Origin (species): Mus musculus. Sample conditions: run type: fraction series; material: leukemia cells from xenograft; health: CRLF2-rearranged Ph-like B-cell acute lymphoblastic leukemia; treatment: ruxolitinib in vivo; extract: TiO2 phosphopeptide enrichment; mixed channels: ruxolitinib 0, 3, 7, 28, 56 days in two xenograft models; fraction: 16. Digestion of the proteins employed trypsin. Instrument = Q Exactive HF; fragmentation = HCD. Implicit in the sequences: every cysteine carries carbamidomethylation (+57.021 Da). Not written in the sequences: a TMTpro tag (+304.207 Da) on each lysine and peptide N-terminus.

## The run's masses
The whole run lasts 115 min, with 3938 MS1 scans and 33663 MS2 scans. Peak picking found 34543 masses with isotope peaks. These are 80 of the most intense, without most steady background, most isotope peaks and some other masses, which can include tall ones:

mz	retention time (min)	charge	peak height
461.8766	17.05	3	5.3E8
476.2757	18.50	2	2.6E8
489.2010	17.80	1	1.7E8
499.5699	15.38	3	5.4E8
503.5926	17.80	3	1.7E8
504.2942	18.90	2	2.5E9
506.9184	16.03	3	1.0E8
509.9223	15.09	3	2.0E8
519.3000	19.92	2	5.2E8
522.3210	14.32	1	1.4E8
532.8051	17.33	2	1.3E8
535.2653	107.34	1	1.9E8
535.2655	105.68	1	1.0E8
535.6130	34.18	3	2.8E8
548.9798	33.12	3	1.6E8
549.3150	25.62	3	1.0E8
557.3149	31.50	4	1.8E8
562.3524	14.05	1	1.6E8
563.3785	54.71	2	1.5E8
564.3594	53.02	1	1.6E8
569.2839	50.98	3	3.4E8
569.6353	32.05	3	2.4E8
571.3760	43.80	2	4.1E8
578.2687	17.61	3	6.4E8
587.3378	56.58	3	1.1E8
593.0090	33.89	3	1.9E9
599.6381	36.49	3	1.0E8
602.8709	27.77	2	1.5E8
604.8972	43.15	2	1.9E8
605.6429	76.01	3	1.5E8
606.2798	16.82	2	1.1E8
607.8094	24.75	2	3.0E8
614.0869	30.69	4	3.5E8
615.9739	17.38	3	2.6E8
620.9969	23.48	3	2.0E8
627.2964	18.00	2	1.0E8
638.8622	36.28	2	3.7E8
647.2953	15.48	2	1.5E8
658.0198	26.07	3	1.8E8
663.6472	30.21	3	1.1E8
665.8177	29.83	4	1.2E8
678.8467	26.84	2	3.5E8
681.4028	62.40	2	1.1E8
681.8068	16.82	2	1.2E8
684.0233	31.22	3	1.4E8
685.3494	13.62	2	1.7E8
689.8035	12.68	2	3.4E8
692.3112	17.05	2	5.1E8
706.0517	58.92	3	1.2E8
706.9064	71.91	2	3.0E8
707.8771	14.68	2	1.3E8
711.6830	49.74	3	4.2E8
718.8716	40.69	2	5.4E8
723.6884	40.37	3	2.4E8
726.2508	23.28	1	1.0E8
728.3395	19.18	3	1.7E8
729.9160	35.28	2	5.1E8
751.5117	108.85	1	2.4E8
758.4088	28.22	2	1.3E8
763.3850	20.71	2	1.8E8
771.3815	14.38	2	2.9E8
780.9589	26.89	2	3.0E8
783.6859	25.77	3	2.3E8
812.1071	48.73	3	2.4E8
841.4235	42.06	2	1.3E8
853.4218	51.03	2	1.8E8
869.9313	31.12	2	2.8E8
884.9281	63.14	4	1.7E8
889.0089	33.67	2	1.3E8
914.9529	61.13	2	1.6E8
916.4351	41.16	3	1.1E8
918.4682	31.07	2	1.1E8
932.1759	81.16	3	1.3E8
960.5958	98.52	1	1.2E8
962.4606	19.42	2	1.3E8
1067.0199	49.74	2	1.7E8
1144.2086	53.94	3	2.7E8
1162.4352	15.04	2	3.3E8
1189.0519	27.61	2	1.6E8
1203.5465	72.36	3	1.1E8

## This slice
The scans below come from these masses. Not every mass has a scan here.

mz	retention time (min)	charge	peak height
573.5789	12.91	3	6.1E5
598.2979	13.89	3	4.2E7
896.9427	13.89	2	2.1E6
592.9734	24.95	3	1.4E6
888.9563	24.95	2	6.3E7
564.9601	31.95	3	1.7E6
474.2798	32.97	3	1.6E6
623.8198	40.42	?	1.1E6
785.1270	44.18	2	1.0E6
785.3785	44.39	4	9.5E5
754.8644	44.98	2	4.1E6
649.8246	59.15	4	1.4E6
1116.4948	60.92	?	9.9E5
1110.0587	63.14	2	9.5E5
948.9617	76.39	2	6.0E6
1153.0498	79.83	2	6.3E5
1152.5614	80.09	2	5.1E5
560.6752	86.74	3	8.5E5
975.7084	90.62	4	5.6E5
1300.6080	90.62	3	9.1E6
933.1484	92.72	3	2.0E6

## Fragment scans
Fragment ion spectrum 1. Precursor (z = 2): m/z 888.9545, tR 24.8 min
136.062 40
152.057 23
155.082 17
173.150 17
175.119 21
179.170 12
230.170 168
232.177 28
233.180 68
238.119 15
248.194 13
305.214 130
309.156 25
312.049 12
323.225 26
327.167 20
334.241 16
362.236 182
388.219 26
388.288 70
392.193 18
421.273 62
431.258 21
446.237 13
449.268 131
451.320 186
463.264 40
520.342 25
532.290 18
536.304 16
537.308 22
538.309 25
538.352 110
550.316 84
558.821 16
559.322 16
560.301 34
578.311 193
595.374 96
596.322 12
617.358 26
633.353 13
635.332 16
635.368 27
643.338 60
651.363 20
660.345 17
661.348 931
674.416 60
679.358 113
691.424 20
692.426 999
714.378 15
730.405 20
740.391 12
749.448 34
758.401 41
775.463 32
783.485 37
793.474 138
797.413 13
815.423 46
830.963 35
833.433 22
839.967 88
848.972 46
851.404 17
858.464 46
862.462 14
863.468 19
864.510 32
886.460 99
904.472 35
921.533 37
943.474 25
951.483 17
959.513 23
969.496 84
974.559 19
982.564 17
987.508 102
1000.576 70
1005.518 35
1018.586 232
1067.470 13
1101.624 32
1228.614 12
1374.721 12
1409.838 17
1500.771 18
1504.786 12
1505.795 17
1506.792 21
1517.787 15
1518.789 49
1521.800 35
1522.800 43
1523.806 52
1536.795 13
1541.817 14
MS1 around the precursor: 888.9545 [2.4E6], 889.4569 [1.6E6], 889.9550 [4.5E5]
Fragment ions: 692.426 is y4, 661.348 is b4-H3PO4, 1018.586 is y8, 578.311 is b3, 451.320 is y1, 362.236 is b1, 793.474 is y5, 449.268 is b2, 305.214 is cleaved tag, 538.352 is y2, 987.508 is b8-H3PO4, 886.460 is b7-H3PO4, 595.374 is y3, 839.967 is prec-H3PO4^2, 550.316 is a3, 1000.576 is y8-H2O, 421.273 is a2, 674.416 is y4-H2O, 815.423 is b6-H3PO4, 758.401 is b5-H3PO4, 921.533 is y7, 560.301 is b3-H2O, 864.510 is y6, 1101.624 is y9-H3PO4, 775.463 is y5-H2O, 520.342 is y2-H2O, 431.258 is b2-H2O, 327.167 is int. PGAT, 155.082 is int. PG, 334.241 is a1, 1067.470 is b8-H2O, 1228.614 is b11-H3PO4
Candidates: {"GSET(+79.97)PGATPGSK": "99%"}

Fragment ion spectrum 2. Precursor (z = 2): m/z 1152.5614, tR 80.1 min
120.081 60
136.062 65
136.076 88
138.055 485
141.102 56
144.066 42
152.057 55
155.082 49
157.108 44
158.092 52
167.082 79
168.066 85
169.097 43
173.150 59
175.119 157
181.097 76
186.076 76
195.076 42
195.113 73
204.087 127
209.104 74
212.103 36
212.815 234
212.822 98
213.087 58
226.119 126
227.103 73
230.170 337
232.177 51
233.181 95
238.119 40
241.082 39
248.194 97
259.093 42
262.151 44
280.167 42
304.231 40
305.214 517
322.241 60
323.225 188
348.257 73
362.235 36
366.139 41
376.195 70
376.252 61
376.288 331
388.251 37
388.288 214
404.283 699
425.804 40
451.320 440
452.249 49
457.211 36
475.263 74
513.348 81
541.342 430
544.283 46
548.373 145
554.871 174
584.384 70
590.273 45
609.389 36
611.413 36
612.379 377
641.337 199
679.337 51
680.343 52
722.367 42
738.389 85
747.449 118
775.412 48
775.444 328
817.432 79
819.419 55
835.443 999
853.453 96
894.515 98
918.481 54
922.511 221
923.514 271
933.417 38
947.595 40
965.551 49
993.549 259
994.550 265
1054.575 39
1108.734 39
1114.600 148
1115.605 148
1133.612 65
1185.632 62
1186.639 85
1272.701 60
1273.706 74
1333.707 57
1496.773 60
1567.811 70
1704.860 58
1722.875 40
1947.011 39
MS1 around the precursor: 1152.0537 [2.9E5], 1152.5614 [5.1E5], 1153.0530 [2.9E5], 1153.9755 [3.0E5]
Fragment ions: 835.443 is y9-H3PO4, 404.283 is b1, 305.214 is cleaved tag, 541.342 is b2, 612.379 is b3, 376.288 is a1, 775.444 is b4, 923.514 is b5+i, 994.550 is b6+i, 993.549 is b6, 922.511 is b5, 641.337 is y7-H3PO4, 175.119 is y1, 747.449 is a4, 894.515 is a5, 136.076 is immonium Y, 738.389 is y8-H3PO4, 513.348 is a2, 1273.706 is b9-H3PO4+i, 475.263 is y5, 376.195 is y4, 584.384 is a3, 120.081 is immonium F, 1272.701 is b9-H3PO4, 158.092 is y1-NH3, 965.551 is a6, 544.283 is y6-H3PO4, 157.108 is y1-H2O, 262.151 is y2, 933.417 is y9
Candidates: {"VHAYFAPVT(+79.97)PPPS(+79.97)VGGSR via the M+1 peak": "90%"}

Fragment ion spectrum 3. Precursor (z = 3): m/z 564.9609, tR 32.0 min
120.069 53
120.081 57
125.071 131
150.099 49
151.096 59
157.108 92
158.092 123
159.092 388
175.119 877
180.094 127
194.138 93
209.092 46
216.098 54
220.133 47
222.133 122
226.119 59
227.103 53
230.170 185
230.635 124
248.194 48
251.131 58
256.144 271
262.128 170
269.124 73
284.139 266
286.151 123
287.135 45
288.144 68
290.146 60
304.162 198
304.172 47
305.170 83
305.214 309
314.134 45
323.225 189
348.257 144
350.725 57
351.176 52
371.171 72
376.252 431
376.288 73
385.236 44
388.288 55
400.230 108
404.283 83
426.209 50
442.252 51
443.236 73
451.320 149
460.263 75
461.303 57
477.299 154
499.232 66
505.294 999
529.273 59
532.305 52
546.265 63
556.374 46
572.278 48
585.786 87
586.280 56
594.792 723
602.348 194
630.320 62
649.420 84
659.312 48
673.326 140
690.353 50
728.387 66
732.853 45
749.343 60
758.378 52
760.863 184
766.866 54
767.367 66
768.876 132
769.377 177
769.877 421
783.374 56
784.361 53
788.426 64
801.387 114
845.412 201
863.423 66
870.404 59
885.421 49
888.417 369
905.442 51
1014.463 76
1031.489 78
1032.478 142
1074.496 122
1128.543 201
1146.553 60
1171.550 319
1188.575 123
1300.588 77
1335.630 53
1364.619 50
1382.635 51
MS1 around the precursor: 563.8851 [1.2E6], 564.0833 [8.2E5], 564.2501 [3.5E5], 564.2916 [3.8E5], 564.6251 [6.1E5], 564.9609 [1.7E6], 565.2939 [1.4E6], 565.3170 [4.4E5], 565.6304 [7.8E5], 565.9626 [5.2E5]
Fragment ions: 505.294 is b2, 175.119 is y1, 594.792 is y9^2, 376.252 is b1, 159.092 is immonium W, 888.417 is y7-NH3, 1171.550 is y9-NH3, 305.214 is cleaved tag, 256.144 is int. PW-CO, 284.139 is int. PW, 304.162 is y2, 602.348 is b3, 477.299 is a2, 348.257 is a1, 673.326 is y5-NH3, 230.635 is y3^2, 1188.575 is y9, 158.092 is y1-NH3, 286.151 is y2-H2O, 1074.496 is y8-NH3, 801.387 is y6-NH3, 157.108 is y1-H2O, 585.786 is y9-H2O^2, 1300.588 is y10-NH3, 460.263 is y3, 443.236 is y3-NH3, 371.171 is int. PWS, 499.232 is int. PWSQ, 788.426 is b4, 546.265 is y8^2, 586.280 is y9-NH3^2, 216.098 is int. SQ, 227.103 is int. EP, 442.252 is y3-H2O, 905.442 is y7, 690.353 is y5, 572.278 is y4-NH3, 659.312 is y10^2, 209.092 is int. EP-H2O, 287.135 is y2-NH3
Candidates: {"AEPWSQTERER": "99%"}

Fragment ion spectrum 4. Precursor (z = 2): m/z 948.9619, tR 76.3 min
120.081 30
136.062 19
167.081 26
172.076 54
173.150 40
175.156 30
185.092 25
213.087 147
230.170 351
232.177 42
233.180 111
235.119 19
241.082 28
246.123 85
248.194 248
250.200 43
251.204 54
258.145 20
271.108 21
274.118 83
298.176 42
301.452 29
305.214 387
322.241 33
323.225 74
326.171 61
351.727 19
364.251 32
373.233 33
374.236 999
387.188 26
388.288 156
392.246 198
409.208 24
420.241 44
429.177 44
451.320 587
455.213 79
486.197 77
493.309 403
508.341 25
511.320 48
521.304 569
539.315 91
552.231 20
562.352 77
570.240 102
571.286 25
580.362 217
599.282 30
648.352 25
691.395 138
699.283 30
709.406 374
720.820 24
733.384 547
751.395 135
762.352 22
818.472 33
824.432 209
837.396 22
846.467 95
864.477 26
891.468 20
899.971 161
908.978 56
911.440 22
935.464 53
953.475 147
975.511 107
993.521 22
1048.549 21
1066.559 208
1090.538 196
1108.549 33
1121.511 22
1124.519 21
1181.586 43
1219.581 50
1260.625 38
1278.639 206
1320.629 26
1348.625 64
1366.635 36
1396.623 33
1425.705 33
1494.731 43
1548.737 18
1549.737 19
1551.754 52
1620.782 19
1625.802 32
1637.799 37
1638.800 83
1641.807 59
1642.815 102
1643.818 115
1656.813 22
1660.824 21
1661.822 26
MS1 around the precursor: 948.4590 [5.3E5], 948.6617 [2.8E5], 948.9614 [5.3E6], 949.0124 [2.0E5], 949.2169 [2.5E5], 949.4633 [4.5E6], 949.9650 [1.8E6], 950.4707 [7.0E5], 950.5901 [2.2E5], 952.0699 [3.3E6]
Fragment ions: 451.320 is y1, 521.304 is b2-H3PO4, 733.384 is b4-H3PO4, 305.214 is cleaved tag, 709.406 is y3, 580.362 is y2, 824.432 is y4, 1066.559 is y6, 1278.639 is y8, 1090.538 is b7-H3PO4, 899.971 is prec-H3PO4^2, 213.087 is int. PD, 953.475 is y5, 691.395 is y3-H2O, 975.511 is b6-H3PO4, 570.240 is int. PDIED, 846.467 is b5-H3PO4, 455.213 is int. PDIE, 562.352 is y2-H2O, 1348.625 is b9-H3PO4, 326.171 is int. PDI, 935.464 is y5-H2O, 1219.581 is b8-H3PO4, 1181.586 is y7, 1260.625 is y8-H2O, 1425.705 is y9, 699.283 is int. PDIEDE, 120.081 is immonium F, 185.092 is int. PD-CO, 1048.549 is y6-H2O
Candidates: {"S(+79.97)FPDIEDEEK": "99%"}

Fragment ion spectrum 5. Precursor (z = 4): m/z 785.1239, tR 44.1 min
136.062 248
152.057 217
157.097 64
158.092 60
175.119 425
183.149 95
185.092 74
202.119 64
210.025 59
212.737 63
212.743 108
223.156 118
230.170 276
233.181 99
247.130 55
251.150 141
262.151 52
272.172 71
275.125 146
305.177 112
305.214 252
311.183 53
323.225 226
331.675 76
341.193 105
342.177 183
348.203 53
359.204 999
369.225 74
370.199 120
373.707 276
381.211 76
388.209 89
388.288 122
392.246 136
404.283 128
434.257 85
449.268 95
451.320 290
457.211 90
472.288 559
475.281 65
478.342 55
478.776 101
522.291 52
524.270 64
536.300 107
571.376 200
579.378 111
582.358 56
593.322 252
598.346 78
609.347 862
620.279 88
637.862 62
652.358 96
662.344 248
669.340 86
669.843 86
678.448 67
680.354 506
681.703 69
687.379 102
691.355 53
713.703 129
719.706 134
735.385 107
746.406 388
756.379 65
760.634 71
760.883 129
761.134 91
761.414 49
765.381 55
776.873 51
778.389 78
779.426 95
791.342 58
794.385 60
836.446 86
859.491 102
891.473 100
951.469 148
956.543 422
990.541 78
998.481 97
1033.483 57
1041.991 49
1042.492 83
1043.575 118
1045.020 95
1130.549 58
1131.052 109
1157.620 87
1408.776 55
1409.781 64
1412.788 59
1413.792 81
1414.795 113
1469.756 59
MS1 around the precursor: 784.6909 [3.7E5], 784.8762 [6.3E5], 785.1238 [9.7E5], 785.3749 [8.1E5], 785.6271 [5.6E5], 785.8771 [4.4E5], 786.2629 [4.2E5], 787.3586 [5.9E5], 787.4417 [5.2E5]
Fragment ions: 359.204 is y3, 609.347 is y5, 472.288 is y4, 680.354 is b5, 175.119 is y1, 956.543 is y8, 746.406 is y6, 373.707 is y6^2, 593.322 is b4, 305.214 is cleaved tag, 662.344 is b5-H2O, 342.177 is y3-NH3, 275.125 is int. HH, 251.150 is int. IH, 392.246 is b1, 1043.575 is y9, 223.156 is int. IH-CO, 305.177 is y5^2, 1131.052 is y21-H3PO4^2+i, 735.385 is y13^2, 536.300 is b3, 341.193 is y3-H2O, 859.491 is y7, 478.776 is y8^2, 998.481 is b18-H3PO4^2, 652.358 is a5, 779.426 is b6, 1045.020 is y19-H3PO4^2, 449.268 is b2, 388.209 is int. IHH, 1157.620 is y10, 669.843 is b12^2+i, 836.446 is b7, 669.340 is b12^2, 1042.492 is b19-H3PO4^2+i, 598.346 is int. PIHHI, 185.092 is int. PS, 157.097 is int. VG, 158.092 is y1-NH3, 1469.756 is y13, 1130.549 is y21-H3PO4^2, 247.130 is int. HH-CO, 348.203 is int. PIH, 262.151 is y2, 522.291 is y9^2, 1041.991 is b19-H3PO4^2, 761.414 is b6-H2O
Candidates: {"SGSGSVGNGSSRYS(+79.97)PSQNSPIHHIPSR via the M+1 peak": "65%", "SGSGSVGN(+0.98)GSSRY(+79.97)SPSQNSPIHHIPSR": "10%", "SGSGSVGNGSS(+79.97)RYSPSQNSPIHHIPSR via the M+1 peak": "5%", "SGSGSVGNGS(+79.97)SRYSPSQNSPIHHIPSR via the M+1 peak": "5%"}

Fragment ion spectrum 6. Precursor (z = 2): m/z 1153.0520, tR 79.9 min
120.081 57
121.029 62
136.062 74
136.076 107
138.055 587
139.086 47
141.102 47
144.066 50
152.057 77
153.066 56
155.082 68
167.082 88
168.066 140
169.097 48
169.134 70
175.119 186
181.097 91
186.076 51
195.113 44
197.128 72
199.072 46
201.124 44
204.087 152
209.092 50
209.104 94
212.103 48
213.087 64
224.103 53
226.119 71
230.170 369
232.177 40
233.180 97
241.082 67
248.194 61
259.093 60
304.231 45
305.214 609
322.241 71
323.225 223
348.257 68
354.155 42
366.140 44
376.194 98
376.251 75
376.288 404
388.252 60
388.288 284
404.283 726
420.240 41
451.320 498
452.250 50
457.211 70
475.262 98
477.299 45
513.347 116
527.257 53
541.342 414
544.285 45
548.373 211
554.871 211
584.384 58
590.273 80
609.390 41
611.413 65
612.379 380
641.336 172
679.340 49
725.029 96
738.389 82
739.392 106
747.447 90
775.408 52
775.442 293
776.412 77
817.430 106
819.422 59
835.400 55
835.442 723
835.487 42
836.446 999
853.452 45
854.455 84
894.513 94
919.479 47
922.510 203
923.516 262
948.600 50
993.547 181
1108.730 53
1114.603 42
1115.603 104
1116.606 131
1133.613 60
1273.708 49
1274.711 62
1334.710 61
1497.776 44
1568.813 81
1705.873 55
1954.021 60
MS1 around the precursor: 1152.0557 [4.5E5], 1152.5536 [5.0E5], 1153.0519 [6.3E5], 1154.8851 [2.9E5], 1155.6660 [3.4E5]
Fragment ions: 836.446 is y9-H3PO4+i, 404.283 is b1, 835.442 is y9-H3PO4, 305.214 is cleaved tag, 541.342 is b2, 376.288 is a1, 612.379 is b3, 775.442 is b4, 923.516 is b5+i, 922.510 is b5, 175.119 is y1, 993.547 is b6, 641.336 is y7-H3PO4, 513.347 is a2, 136.076 is immonium Y, 739.392 is y8-H3PO4+i, 376.194 is y4, 475.262 is y5, 894.513 is a5, 747.447 is a4, 738.389 is y8-H3PO4, 584.384 is a3, 120.081 is immonium F, 544.285 is y6-H3PO4
Candidates: {"VHAYFAPVT(+79.97)PPPS(+79.97)VGGSR via the M+2 peak": "98%"}

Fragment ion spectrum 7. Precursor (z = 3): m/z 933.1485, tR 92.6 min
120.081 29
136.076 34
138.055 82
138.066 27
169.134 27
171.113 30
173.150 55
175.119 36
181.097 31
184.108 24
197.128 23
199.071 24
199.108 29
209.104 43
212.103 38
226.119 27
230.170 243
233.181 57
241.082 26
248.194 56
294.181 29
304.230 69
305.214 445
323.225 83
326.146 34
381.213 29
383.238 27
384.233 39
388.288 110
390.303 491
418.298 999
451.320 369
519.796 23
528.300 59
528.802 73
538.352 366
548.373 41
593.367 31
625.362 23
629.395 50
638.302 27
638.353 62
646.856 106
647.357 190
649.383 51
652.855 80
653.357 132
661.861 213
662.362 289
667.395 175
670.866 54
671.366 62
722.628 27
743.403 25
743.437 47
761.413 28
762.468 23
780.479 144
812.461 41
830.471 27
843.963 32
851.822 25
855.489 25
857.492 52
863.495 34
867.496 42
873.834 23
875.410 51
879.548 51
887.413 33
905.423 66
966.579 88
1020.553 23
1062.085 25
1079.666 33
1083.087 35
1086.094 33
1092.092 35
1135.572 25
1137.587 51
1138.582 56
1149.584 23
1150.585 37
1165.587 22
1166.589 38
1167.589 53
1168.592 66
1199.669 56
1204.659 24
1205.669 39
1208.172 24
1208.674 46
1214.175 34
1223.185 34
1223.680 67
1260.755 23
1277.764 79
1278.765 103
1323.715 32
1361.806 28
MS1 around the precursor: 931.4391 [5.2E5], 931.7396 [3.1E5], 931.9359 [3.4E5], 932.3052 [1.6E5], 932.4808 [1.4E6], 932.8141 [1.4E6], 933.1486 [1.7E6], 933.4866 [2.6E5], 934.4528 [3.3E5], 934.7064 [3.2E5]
Fragment ions: 418.298 is b1, 390.303 is a1, 305.214 is cleaved tag, 451.320 is y1, 538.352 is y2, 667.395 is y3, 780.479 is y4, 1278.765 is y9+i, 966.579 is y6, 1277.764 is y9, 528.802 is b7-H3PO4^2+i, 528.300 is b7-H3PO4^2, 879.548 is y5, 649.383 is y3-H2O, 629.395 is b3, 743.437 is b4, 812.461 is b5-H2O, 212.103 is int. PN, 326.146 is int. PNN, 1079.666 is y7, 181.097 is int. PT-H2O, 171.113 is int. PT-CO, 199.108 is int. PT, 830.471 is b5, 184.108 is int. PN-CO, 762.468 is y4-H2O
Candidates: {"LPNNSS(+79.97)RPST(+79.97)PTISVLESK via the M+2 peak": "55%", "LPNNSS(+79.97)RPS(+79.97)TPTISVLESK via the M+2 peak": "20%", "LPNNSS(+79.97)RPSTPT(+79.97)ISVLESK via the M+2 peak": "10%", "LPNNS(+79.97)SRPST(+79.97)PTISVLESK via the M+2 peak": "10%"}
Localization is not certain.

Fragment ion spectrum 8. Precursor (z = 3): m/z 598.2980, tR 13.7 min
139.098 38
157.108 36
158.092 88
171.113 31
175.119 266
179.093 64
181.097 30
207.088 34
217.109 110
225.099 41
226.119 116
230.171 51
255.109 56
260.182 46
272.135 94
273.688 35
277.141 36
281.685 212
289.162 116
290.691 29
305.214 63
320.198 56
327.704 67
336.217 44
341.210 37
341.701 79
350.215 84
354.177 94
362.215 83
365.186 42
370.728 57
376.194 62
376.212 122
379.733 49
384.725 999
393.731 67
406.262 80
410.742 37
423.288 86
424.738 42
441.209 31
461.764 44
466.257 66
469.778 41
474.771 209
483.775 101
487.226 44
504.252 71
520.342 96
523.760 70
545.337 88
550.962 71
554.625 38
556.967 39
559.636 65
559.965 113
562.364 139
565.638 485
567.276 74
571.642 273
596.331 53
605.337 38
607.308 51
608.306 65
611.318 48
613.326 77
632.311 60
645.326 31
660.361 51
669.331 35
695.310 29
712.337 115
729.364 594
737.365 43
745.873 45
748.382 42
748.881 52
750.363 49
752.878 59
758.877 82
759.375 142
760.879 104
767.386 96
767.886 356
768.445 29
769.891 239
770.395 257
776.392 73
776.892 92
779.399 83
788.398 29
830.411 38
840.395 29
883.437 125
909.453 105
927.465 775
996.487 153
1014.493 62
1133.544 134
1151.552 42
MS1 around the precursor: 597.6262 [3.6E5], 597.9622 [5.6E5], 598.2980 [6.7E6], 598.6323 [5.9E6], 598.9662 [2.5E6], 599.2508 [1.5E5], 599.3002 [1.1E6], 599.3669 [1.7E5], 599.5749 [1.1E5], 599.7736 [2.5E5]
Fragment ions: 384.725 is b4-H3PO4^2, 927.465 is y8, 729.364 is y6, 565.638 is prec-H3PO4^3, 175.119 is y1, 281.685 is b2^2, 996.487 is y9-H3PO4, 562.364 is b2, 1133.544 is y10-H3PO4, 226.119 is int. PQ, 289.162 is y2, 712.337 is y6-NH3, 909.453 is y8-H2O, 483.775 is b6-H3PO4^2, 354.177 is int. PQQ, 272.135 is y2-NH3, 545.337 is b2-NH3, 158.092 is y1-NH3, 350.215 is b3^2, 406.262 is b1, 341.701 is b3-NH3^2, 567.276 is y10-H3PO4^2, 504.252 is y4, 523.760 is b6-H2O^2, 305.214 is cleaved tag, 376.194 is y3, 632.311 is y5, 596.331 is b8-H3PO4^2, 660.361 is b9-H3PO4^2, 487.226 is y4-NH3, 365.186 is y6^2, 830.411 is y7, 341.210 is b3-H2O^2, 157.108 is y1-H2O, 441.209 is int. PQQS, 645.326 is b8^2, 768.445 is b4-H3PO4
Candidates: {"TRHS(+79.97)PTPQQSNR": "99%"}

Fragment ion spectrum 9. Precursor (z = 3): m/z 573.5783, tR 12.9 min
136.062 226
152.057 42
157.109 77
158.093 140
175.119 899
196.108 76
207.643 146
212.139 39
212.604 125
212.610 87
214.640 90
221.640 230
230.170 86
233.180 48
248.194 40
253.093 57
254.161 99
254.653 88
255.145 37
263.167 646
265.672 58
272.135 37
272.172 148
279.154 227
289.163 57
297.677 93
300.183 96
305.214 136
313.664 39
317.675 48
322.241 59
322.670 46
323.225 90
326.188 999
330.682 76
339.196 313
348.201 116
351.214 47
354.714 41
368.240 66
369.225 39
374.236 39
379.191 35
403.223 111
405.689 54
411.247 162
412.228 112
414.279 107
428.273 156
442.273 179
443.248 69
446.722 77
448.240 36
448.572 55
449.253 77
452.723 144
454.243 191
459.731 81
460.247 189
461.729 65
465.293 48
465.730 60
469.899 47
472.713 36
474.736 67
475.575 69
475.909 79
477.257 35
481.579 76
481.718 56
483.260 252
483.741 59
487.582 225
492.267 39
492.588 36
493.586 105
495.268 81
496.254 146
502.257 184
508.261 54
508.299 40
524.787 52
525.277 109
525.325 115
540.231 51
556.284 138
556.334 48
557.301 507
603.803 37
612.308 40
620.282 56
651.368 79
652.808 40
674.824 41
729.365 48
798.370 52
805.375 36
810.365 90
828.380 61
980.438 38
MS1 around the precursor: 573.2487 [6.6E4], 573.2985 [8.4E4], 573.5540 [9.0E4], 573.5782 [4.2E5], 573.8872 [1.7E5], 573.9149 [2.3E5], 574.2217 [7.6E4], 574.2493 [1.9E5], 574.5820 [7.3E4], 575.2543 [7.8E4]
Fragment ions: none
Candidates: unknown

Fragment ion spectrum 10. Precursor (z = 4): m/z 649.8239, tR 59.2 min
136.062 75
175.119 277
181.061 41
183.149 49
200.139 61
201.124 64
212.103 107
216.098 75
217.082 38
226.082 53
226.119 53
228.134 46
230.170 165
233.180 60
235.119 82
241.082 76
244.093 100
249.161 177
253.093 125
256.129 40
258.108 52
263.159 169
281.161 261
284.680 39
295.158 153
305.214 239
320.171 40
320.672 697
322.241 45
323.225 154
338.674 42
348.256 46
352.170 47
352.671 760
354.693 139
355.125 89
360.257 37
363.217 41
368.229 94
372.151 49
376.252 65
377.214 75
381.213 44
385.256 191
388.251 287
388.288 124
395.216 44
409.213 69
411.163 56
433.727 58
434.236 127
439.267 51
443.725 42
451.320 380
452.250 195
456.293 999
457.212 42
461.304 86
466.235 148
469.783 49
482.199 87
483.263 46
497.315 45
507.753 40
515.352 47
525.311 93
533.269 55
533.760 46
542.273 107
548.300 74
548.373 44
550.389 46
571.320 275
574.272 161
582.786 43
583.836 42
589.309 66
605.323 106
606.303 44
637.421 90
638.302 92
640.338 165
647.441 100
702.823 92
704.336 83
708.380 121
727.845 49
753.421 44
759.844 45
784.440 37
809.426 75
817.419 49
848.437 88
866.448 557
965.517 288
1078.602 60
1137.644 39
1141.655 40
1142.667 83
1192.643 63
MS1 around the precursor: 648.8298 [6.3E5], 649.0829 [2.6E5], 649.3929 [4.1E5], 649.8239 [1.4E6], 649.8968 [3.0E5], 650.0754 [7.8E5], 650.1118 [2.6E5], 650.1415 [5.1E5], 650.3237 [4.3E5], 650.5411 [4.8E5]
Fragment ions: 456.293 is y4, 352.671 is b3^2, 866.448 is y8, 965.517 is y9, 175.119 is y1, 571.320 is y5, 305.214 is cleaved tag, 452.250 is b1, 385.256 is y3, 640.338 is b3-CH4SO, 574.272 is b7^2, 295.158 is b2^2, 466.235 is b5^2, 354.693 is y6^2, 253.093 is int. HD, 708.380 is y6, 244.093 is int. DQ, 368.229 is y3-NH3, 525.311 is b2-CH4SO, 638.302 is b8^2, 702.823 is b9^2, 848.437 is y8-H2O, 704.336 is b3, 216.098 is int. NT, 809.426 is y7, 409.213 is b4^2, 589.309 is b2, 1192.643 is y11, 200.139 is int. LN-CO, 1078.602 is y10, 433.727 is y8^2, 411.163 is int. GTHD, 258.108 is int. QE, 439.267 is y4-NH3, 817.419 is b4, 372.151 is int. QEN, 228.134 is int. LN, 483.263 is y9^2, 759.844 is b10^2, 753.421 is b4-CH4SO, 507.753 is b6-H2O^2, 217.082 is int. TD
Candidates: {"M(+15.99)HDLNTDQENLVGTHDAPIR": "99%"}

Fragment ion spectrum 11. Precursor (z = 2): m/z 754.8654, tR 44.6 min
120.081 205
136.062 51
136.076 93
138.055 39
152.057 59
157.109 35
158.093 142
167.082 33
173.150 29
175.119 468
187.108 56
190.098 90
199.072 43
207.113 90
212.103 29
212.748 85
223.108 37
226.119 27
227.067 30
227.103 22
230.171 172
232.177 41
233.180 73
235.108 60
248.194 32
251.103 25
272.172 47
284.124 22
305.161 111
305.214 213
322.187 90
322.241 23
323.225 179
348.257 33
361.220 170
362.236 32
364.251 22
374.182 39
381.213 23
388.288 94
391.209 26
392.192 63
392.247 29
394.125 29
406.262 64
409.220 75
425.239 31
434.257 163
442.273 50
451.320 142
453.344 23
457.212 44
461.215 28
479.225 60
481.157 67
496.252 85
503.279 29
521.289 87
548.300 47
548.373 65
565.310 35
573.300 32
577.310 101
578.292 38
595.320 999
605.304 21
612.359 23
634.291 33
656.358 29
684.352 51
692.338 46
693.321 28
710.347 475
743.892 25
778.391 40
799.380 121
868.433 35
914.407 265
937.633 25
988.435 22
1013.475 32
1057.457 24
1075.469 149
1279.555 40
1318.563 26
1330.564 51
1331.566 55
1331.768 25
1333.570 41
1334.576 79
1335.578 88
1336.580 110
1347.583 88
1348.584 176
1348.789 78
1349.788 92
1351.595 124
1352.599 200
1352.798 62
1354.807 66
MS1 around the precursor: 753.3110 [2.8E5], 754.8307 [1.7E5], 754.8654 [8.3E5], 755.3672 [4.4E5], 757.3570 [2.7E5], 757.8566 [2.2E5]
Fragment ions: 595.320 is y5, 710.347 is y6, 175.119 is y1, 914.407 is b5, 305.214 is cleaved tag, 120.081 is immonium F, 434.257 is b1, 1075.469 is y9, 158.093 is y1-NH3, 799.380 is b4, 305.161 is y2-NH3, 577.310 is y5-H2O, 136.076 is immonium Y, 207.113 is int. SF-CO, 322.187 is y2, 521.289 is b2, 496.252 is y4, 409.220 is y3, 481.157 is int. SYDD, 406.262 is a1, 392.192 is y3-NH3, 479.225 is y4-NH3, 235.108 is int. SF, 187.108 is int. VS, 684.352 is b3, 692.338 is y6-H2O, 578.292 is y5-NH3, 223.108 is int. SY-CO, 157.109 is y1-H2O, 1013.475 is b6, 656.358 is a3, 503.279 is b2-H2O, 394.125 is int. YDD, 693.321 is y6-NH3, 391.209 is y3-H2O, 251.103 is int. SY, 1057.457 is y9-H2O, 988.435 is y8
Candidates: {"ESYDDVSSFR": "99%"}

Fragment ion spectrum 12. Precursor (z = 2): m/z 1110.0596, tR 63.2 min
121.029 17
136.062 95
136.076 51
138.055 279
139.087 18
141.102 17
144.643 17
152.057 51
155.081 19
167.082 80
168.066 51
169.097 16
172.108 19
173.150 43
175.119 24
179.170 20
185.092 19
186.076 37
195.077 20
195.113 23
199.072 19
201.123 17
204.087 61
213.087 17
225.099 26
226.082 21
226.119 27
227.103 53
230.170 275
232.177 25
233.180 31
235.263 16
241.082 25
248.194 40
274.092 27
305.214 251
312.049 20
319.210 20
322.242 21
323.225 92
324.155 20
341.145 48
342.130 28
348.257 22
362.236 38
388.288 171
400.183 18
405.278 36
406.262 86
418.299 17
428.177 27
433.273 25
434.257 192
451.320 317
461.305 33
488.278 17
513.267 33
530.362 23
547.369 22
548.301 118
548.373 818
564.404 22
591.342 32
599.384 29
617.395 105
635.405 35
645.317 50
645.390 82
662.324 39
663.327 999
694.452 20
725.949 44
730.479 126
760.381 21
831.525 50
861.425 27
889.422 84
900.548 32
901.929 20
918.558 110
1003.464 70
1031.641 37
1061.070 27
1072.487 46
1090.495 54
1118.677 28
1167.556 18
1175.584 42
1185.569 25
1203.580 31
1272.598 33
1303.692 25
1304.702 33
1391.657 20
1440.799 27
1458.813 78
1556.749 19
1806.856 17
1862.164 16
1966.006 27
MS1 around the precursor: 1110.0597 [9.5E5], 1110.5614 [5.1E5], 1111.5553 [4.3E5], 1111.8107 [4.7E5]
Fragment ions: 663.327 is b3, 548.373 is y2, 451.320 is y1, 305.214 is cleaved tag, 434.257 is b1, 730.479 is y4-H3PO4, 548.301 is b2, 918.558 is y6-H3PO4, 617.395 is y3-H3PO4, 406.262 is a1, 889.422 is b5, 1458.813 is y11-H3PO4, 1003.464 is b6, 1090.495 is b7, 227.103 is int. PE, 831.525 is y5-H3PO4, 645.317 is b3-H2O, 341.145 is int. PEN, 1072.487 is b7-H2O, 1175.584 is a8, 1031.641 is y7-H3PO4, 1272.598 is b9-H2O, 1203.580 is b8, 342.130 is int. DPE, 1118.677 is y8-H3PO4, 428.177 is int. PENS, 1061.070 is prec-H3PO4^2, 861.425 is a5, 1185.569 is b8-H2O, 530.362 is y2-H2O, 760.381 is b4, 1391.657 is b10, 185.092 is int. DP-CO, 213.087 is int. DP, 201.123 is int. SL
Candidates: {"ENDPENSLSTLS(+79.97)PK": "98%"}

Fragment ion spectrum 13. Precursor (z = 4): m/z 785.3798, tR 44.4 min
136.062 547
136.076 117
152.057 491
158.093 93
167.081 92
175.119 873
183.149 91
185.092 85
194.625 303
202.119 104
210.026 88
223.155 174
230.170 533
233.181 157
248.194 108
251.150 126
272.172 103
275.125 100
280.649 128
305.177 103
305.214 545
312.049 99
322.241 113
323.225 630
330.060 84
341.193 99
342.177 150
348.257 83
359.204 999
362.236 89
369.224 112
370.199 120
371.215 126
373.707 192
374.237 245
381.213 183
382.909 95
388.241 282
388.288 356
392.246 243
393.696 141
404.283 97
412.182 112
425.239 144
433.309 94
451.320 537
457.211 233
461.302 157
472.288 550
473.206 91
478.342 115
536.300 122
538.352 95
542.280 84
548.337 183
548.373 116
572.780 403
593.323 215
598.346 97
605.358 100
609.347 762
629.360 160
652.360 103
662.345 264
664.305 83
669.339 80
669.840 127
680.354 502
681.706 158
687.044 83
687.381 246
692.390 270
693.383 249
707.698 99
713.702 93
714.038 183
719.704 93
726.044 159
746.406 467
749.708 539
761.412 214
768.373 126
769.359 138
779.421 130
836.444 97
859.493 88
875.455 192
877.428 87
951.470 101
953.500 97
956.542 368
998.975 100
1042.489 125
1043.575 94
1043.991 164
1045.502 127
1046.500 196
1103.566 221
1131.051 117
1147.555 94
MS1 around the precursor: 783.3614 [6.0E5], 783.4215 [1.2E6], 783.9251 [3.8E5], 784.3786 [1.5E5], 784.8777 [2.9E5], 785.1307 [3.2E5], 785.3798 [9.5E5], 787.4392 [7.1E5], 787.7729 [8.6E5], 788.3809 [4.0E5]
Fragment ions: 359.204 is y3, 175.119 is y1, 609.347 is y5, 472.288 is y4, 305.214 is cleaved tag, 680.354 is b5, 746.406 is y6, 956.542 is y8, 662.345 is b5-H2O, 392.246 is b1, 593.323 is b4, 761.412 is b6-H2O, 373.707 is y6^2, 342.177 is y3-NH3, 779.421 is b6, 669.840 is b12^2+i, 536.300 is b3, 136.076 is immonium Y, 305.177 is y5^2, 652.360 is a5, 341.193 is y3-H2O, 598.346 is int. PIHHI, 836.444 is b7, 1043.575 is y9, 158.093 is y1-NH3, 859.493 is y7, 877.428 is b16-H3PO4^2, 669.339 is b12^2
Candidates: {"SGSGSVGNGSSRYSPS(+79.97)QNSPIHHIPSR via the M+2 peak": "35%", "SGSGSVGNGSSRYS(+79.97)PSQNSPIHHIPSR via the M+2 peak": "25%", "SGSGSVGNGSSRYSPSQNS(+79.97)PIHHIPSR via the M+2 peak": "20%", "SGSGSVGNGSS(+79.97)RYSPSQNSPIHHIPSR via the M+2 peak": "5%"}
Localization is not certain.

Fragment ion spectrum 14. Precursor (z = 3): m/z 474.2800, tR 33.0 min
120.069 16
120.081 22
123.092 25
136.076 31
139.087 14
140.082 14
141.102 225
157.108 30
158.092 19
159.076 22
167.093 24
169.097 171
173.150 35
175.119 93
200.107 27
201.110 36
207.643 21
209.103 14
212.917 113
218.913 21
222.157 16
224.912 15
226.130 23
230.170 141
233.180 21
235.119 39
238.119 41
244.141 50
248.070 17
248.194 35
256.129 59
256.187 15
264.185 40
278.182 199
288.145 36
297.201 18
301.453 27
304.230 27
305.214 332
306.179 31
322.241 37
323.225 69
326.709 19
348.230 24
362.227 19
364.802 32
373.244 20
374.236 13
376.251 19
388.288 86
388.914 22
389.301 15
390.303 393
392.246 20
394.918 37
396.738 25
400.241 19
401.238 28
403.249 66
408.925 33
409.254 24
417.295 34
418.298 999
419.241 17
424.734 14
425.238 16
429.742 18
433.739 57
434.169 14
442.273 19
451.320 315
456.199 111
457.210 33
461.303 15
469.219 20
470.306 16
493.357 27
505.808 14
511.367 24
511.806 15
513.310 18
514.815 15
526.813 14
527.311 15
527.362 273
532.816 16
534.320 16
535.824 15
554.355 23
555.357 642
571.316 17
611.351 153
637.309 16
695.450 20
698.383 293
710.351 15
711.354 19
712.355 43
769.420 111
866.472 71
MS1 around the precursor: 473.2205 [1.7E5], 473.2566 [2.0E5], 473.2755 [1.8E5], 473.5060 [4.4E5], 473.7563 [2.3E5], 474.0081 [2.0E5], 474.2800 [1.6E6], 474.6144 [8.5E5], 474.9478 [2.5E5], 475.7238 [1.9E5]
Fragment ions: 418.298 is b1, 555.357 is b2, 390.303 is a1, 305.214 is cleaved tag, 451.320 is y1, 698.383 is y3, 527.362 is a2, 141.102 is int. PA-CO, 278.182 is b2^2, 169.097 is int. PA, 611.351 is y2, 769.420 is y4, 866.472 is y5, 256.129 is int. PAS, 433.739 is y5^2, 238.119 is int. PAS-H2O, 235.119 is int. HP, 306.179 is y2^2, 396.738 is b5-H2O^2, 159.076 is int. AS, 362.227 is b4^2, 326.709 is b3^2, 248.070 is int. SC, 424.734 is y5-H2O^2
Candidates: {"IHPASCK": "99%"}

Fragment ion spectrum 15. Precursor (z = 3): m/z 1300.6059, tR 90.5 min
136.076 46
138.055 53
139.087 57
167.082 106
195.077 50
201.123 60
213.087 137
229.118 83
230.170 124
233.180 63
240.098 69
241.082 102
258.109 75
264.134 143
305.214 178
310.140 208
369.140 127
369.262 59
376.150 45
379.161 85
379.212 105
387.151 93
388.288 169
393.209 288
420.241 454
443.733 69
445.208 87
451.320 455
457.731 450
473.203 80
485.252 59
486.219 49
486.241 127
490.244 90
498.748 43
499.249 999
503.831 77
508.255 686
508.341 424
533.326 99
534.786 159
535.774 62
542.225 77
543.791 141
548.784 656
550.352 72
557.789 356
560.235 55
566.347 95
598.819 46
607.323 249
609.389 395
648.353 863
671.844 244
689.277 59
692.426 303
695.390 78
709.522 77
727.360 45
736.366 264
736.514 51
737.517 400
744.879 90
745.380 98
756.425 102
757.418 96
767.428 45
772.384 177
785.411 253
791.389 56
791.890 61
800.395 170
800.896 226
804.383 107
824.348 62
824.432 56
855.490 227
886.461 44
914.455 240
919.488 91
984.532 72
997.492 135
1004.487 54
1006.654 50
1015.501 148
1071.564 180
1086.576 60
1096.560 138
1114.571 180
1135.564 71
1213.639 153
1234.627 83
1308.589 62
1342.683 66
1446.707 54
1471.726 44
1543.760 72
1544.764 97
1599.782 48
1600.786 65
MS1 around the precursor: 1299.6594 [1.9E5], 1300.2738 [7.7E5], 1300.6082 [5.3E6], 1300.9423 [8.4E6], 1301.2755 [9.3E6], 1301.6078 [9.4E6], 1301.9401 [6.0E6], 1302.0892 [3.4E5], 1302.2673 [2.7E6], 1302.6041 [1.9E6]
Fragment ions: 499.249 is b6-H2O^2, 648.353 is b3, 508.255 is b6^2, 548.784 is b7-H2O^2, 451.320 is y1, 420.241 is b1, 457.731 is b5^2, 508.341 is y2, 609.389 is y3, 557.789 is b7^2, 692.426 is y4-CH4SO, 393.209 is b4^2, 736.366 is b10^2, 785.411 is b4, 607.323 is b8^2, 671.844 is b9^2, 914.455 is b5, 855.490 is y5-CH4SO, 800.896 is b11^2+i, 310.140 is int. PPD, 1071.564 is y7-CH4SO, 1114.571 is b7, 305.214 is cleaved tag, 772.384 is y11-CH4SO^2, 800.395 is b11^2, 1213.639 is b8, 1015.501 is b6, 1096.560 is b7-H2O, 213.087 is int. PD, 997.492 is b6-H2O, 369.140 is int. EEQ-H2O, 804.383 is y11^2, 756.425 is y4, 533.326 is b2, 1544.764 is y11-CH4SO+i, 757.418 is a4, 387.151 is int. EEQ, 919.488 is y5, 229.118 is int. ID, 1234.627 is y8-CH4SO, 473.203 is int. PPDY, 258.109 is int. EQ, 984.532 is y6-CH4SO, 1543.760 is y11-CH4SO, 1135.564 is y7, 240.098 is int. EQ-H2O, 1342.683 is b9, 1600.786 is b11+i, 791.890 is b11-H2O^2+i, 1086.576 is a7, 201.123 is int. TV, 689.277 is int. PPDYSE, 791.389 is b11-H2O^2, 560.235 is int. PPDYS, 1446.707 is y10-CH4SO, 486.219 is int. VEEQ, 1599.782 is b11, 136.076 is immonium Y, 376.150 is int. PDY, 727.360 is b10-H2O^2, 886.461 is a5, 1471.726 is b10
Candidates: {"DIDHETVVEEQIIGENS(+79.97)PPDYSEYM(+15.99)TGK": "95%"}

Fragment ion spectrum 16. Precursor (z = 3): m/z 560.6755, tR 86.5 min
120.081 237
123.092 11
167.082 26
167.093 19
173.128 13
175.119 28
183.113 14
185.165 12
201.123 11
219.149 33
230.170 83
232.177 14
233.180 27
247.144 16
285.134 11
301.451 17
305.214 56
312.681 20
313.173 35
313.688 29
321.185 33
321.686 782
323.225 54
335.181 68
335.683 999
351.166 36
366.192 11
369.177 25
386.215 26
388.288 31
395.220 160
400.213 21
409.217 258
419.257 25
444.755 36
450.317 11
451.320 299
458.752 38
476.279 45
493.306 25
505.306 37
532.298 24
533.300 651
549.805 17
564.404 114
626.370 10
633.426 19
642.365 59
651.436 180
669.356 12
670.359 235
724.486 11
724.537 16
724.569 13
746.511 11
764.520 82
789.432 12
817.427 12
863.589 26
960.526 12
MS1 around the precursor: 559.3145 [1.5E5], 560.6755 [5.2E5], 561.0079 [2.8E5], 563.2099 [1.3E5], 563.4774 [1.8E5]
Fragment ions: 335.683 is b4^2, 533.300 is b3, 451.320 is y1, 409.217 is b5^2, 120.081 is immonium F, 670.359 is b4, 651.436 is y3, 564.404 is y2, 764.520 is y4, 642.365 is a4, 305.214 is cleaved tag, 476.279 is b2, 458.752 is b6^2, 505.306 is a3, 219.149 is int. FV-CO, 863.589 is y5, 419.257 is b1, 400.213 is b5-H2O^2, 633.426 is y3-H2O, 549.805 is b8-H2O^2, 247.144 is int. FV, 183.113 is int. IS-H2O, 173.128 is int. IS-CO, 817.427 is b5, 789.432 is a5, 201.123 is int. IS, 746.511 is y4-H2O, 285.134 is int. HF
Candidates: {"NGGHFVISIK": "99%"}

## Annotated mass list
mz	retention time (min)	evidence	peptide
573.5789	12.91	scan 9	unassigned
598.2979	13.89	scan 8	TRHS(+79.97)PTPQQSNR
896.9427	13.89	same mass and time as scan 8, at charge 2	TRHS(+79.97)PTPQQSNR
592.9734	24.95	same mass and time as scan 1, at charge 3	GSET(+79.97)PGATPGSK
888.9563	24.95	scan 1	GSET(+79.97)PGATPGSK
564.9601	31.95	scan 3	AEPWSQTERER
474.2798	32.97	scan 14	IHPASCK
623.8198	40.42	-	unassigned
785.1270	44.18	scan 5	SGSGSVGNGSSRYS(+79.97)PSQNSPIHHIPSR via the M+1 peak (modification uncertain)
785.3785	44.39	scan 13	SGSGSVGNGSSRYSPS(+79.97)QNSPIHHIPSR via the M+2 peak (site uncertain)
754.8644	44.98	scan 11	ESYDDVSSFR
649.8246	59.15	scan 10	M(+15.99)HDLNTDQENLVGTHDAPIR
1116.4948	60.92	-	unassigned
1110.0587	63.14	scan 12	ENDPENSLSTLS(+79.97)PK
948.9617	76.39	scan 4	S(+79.97)FPDIEDEEK
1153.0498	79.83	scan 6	VHAYFAPVT(+79.97)PPPS(+79.97)VGGSR via the M+2 peak
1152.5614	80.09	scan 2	VHAYFAPVT(+79.97)PPPS(+79.97)VGGSR via the M+1 peak
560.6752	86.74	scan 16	NGGHFVISIK
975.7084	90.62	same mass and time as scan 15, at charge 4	DIDHETVVEEQIIGENS(+79.97)PPDYSEYM(+15.99)TGK
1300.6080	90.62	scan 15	DIDHETVVEEQIIGENS(+79.97)PPDYSEYM(+15.99)TGK
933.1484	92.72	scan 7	LPNNSS(+79.97)RPST(+79.97)PTISVLESK via the M+2 peak (site uncertain)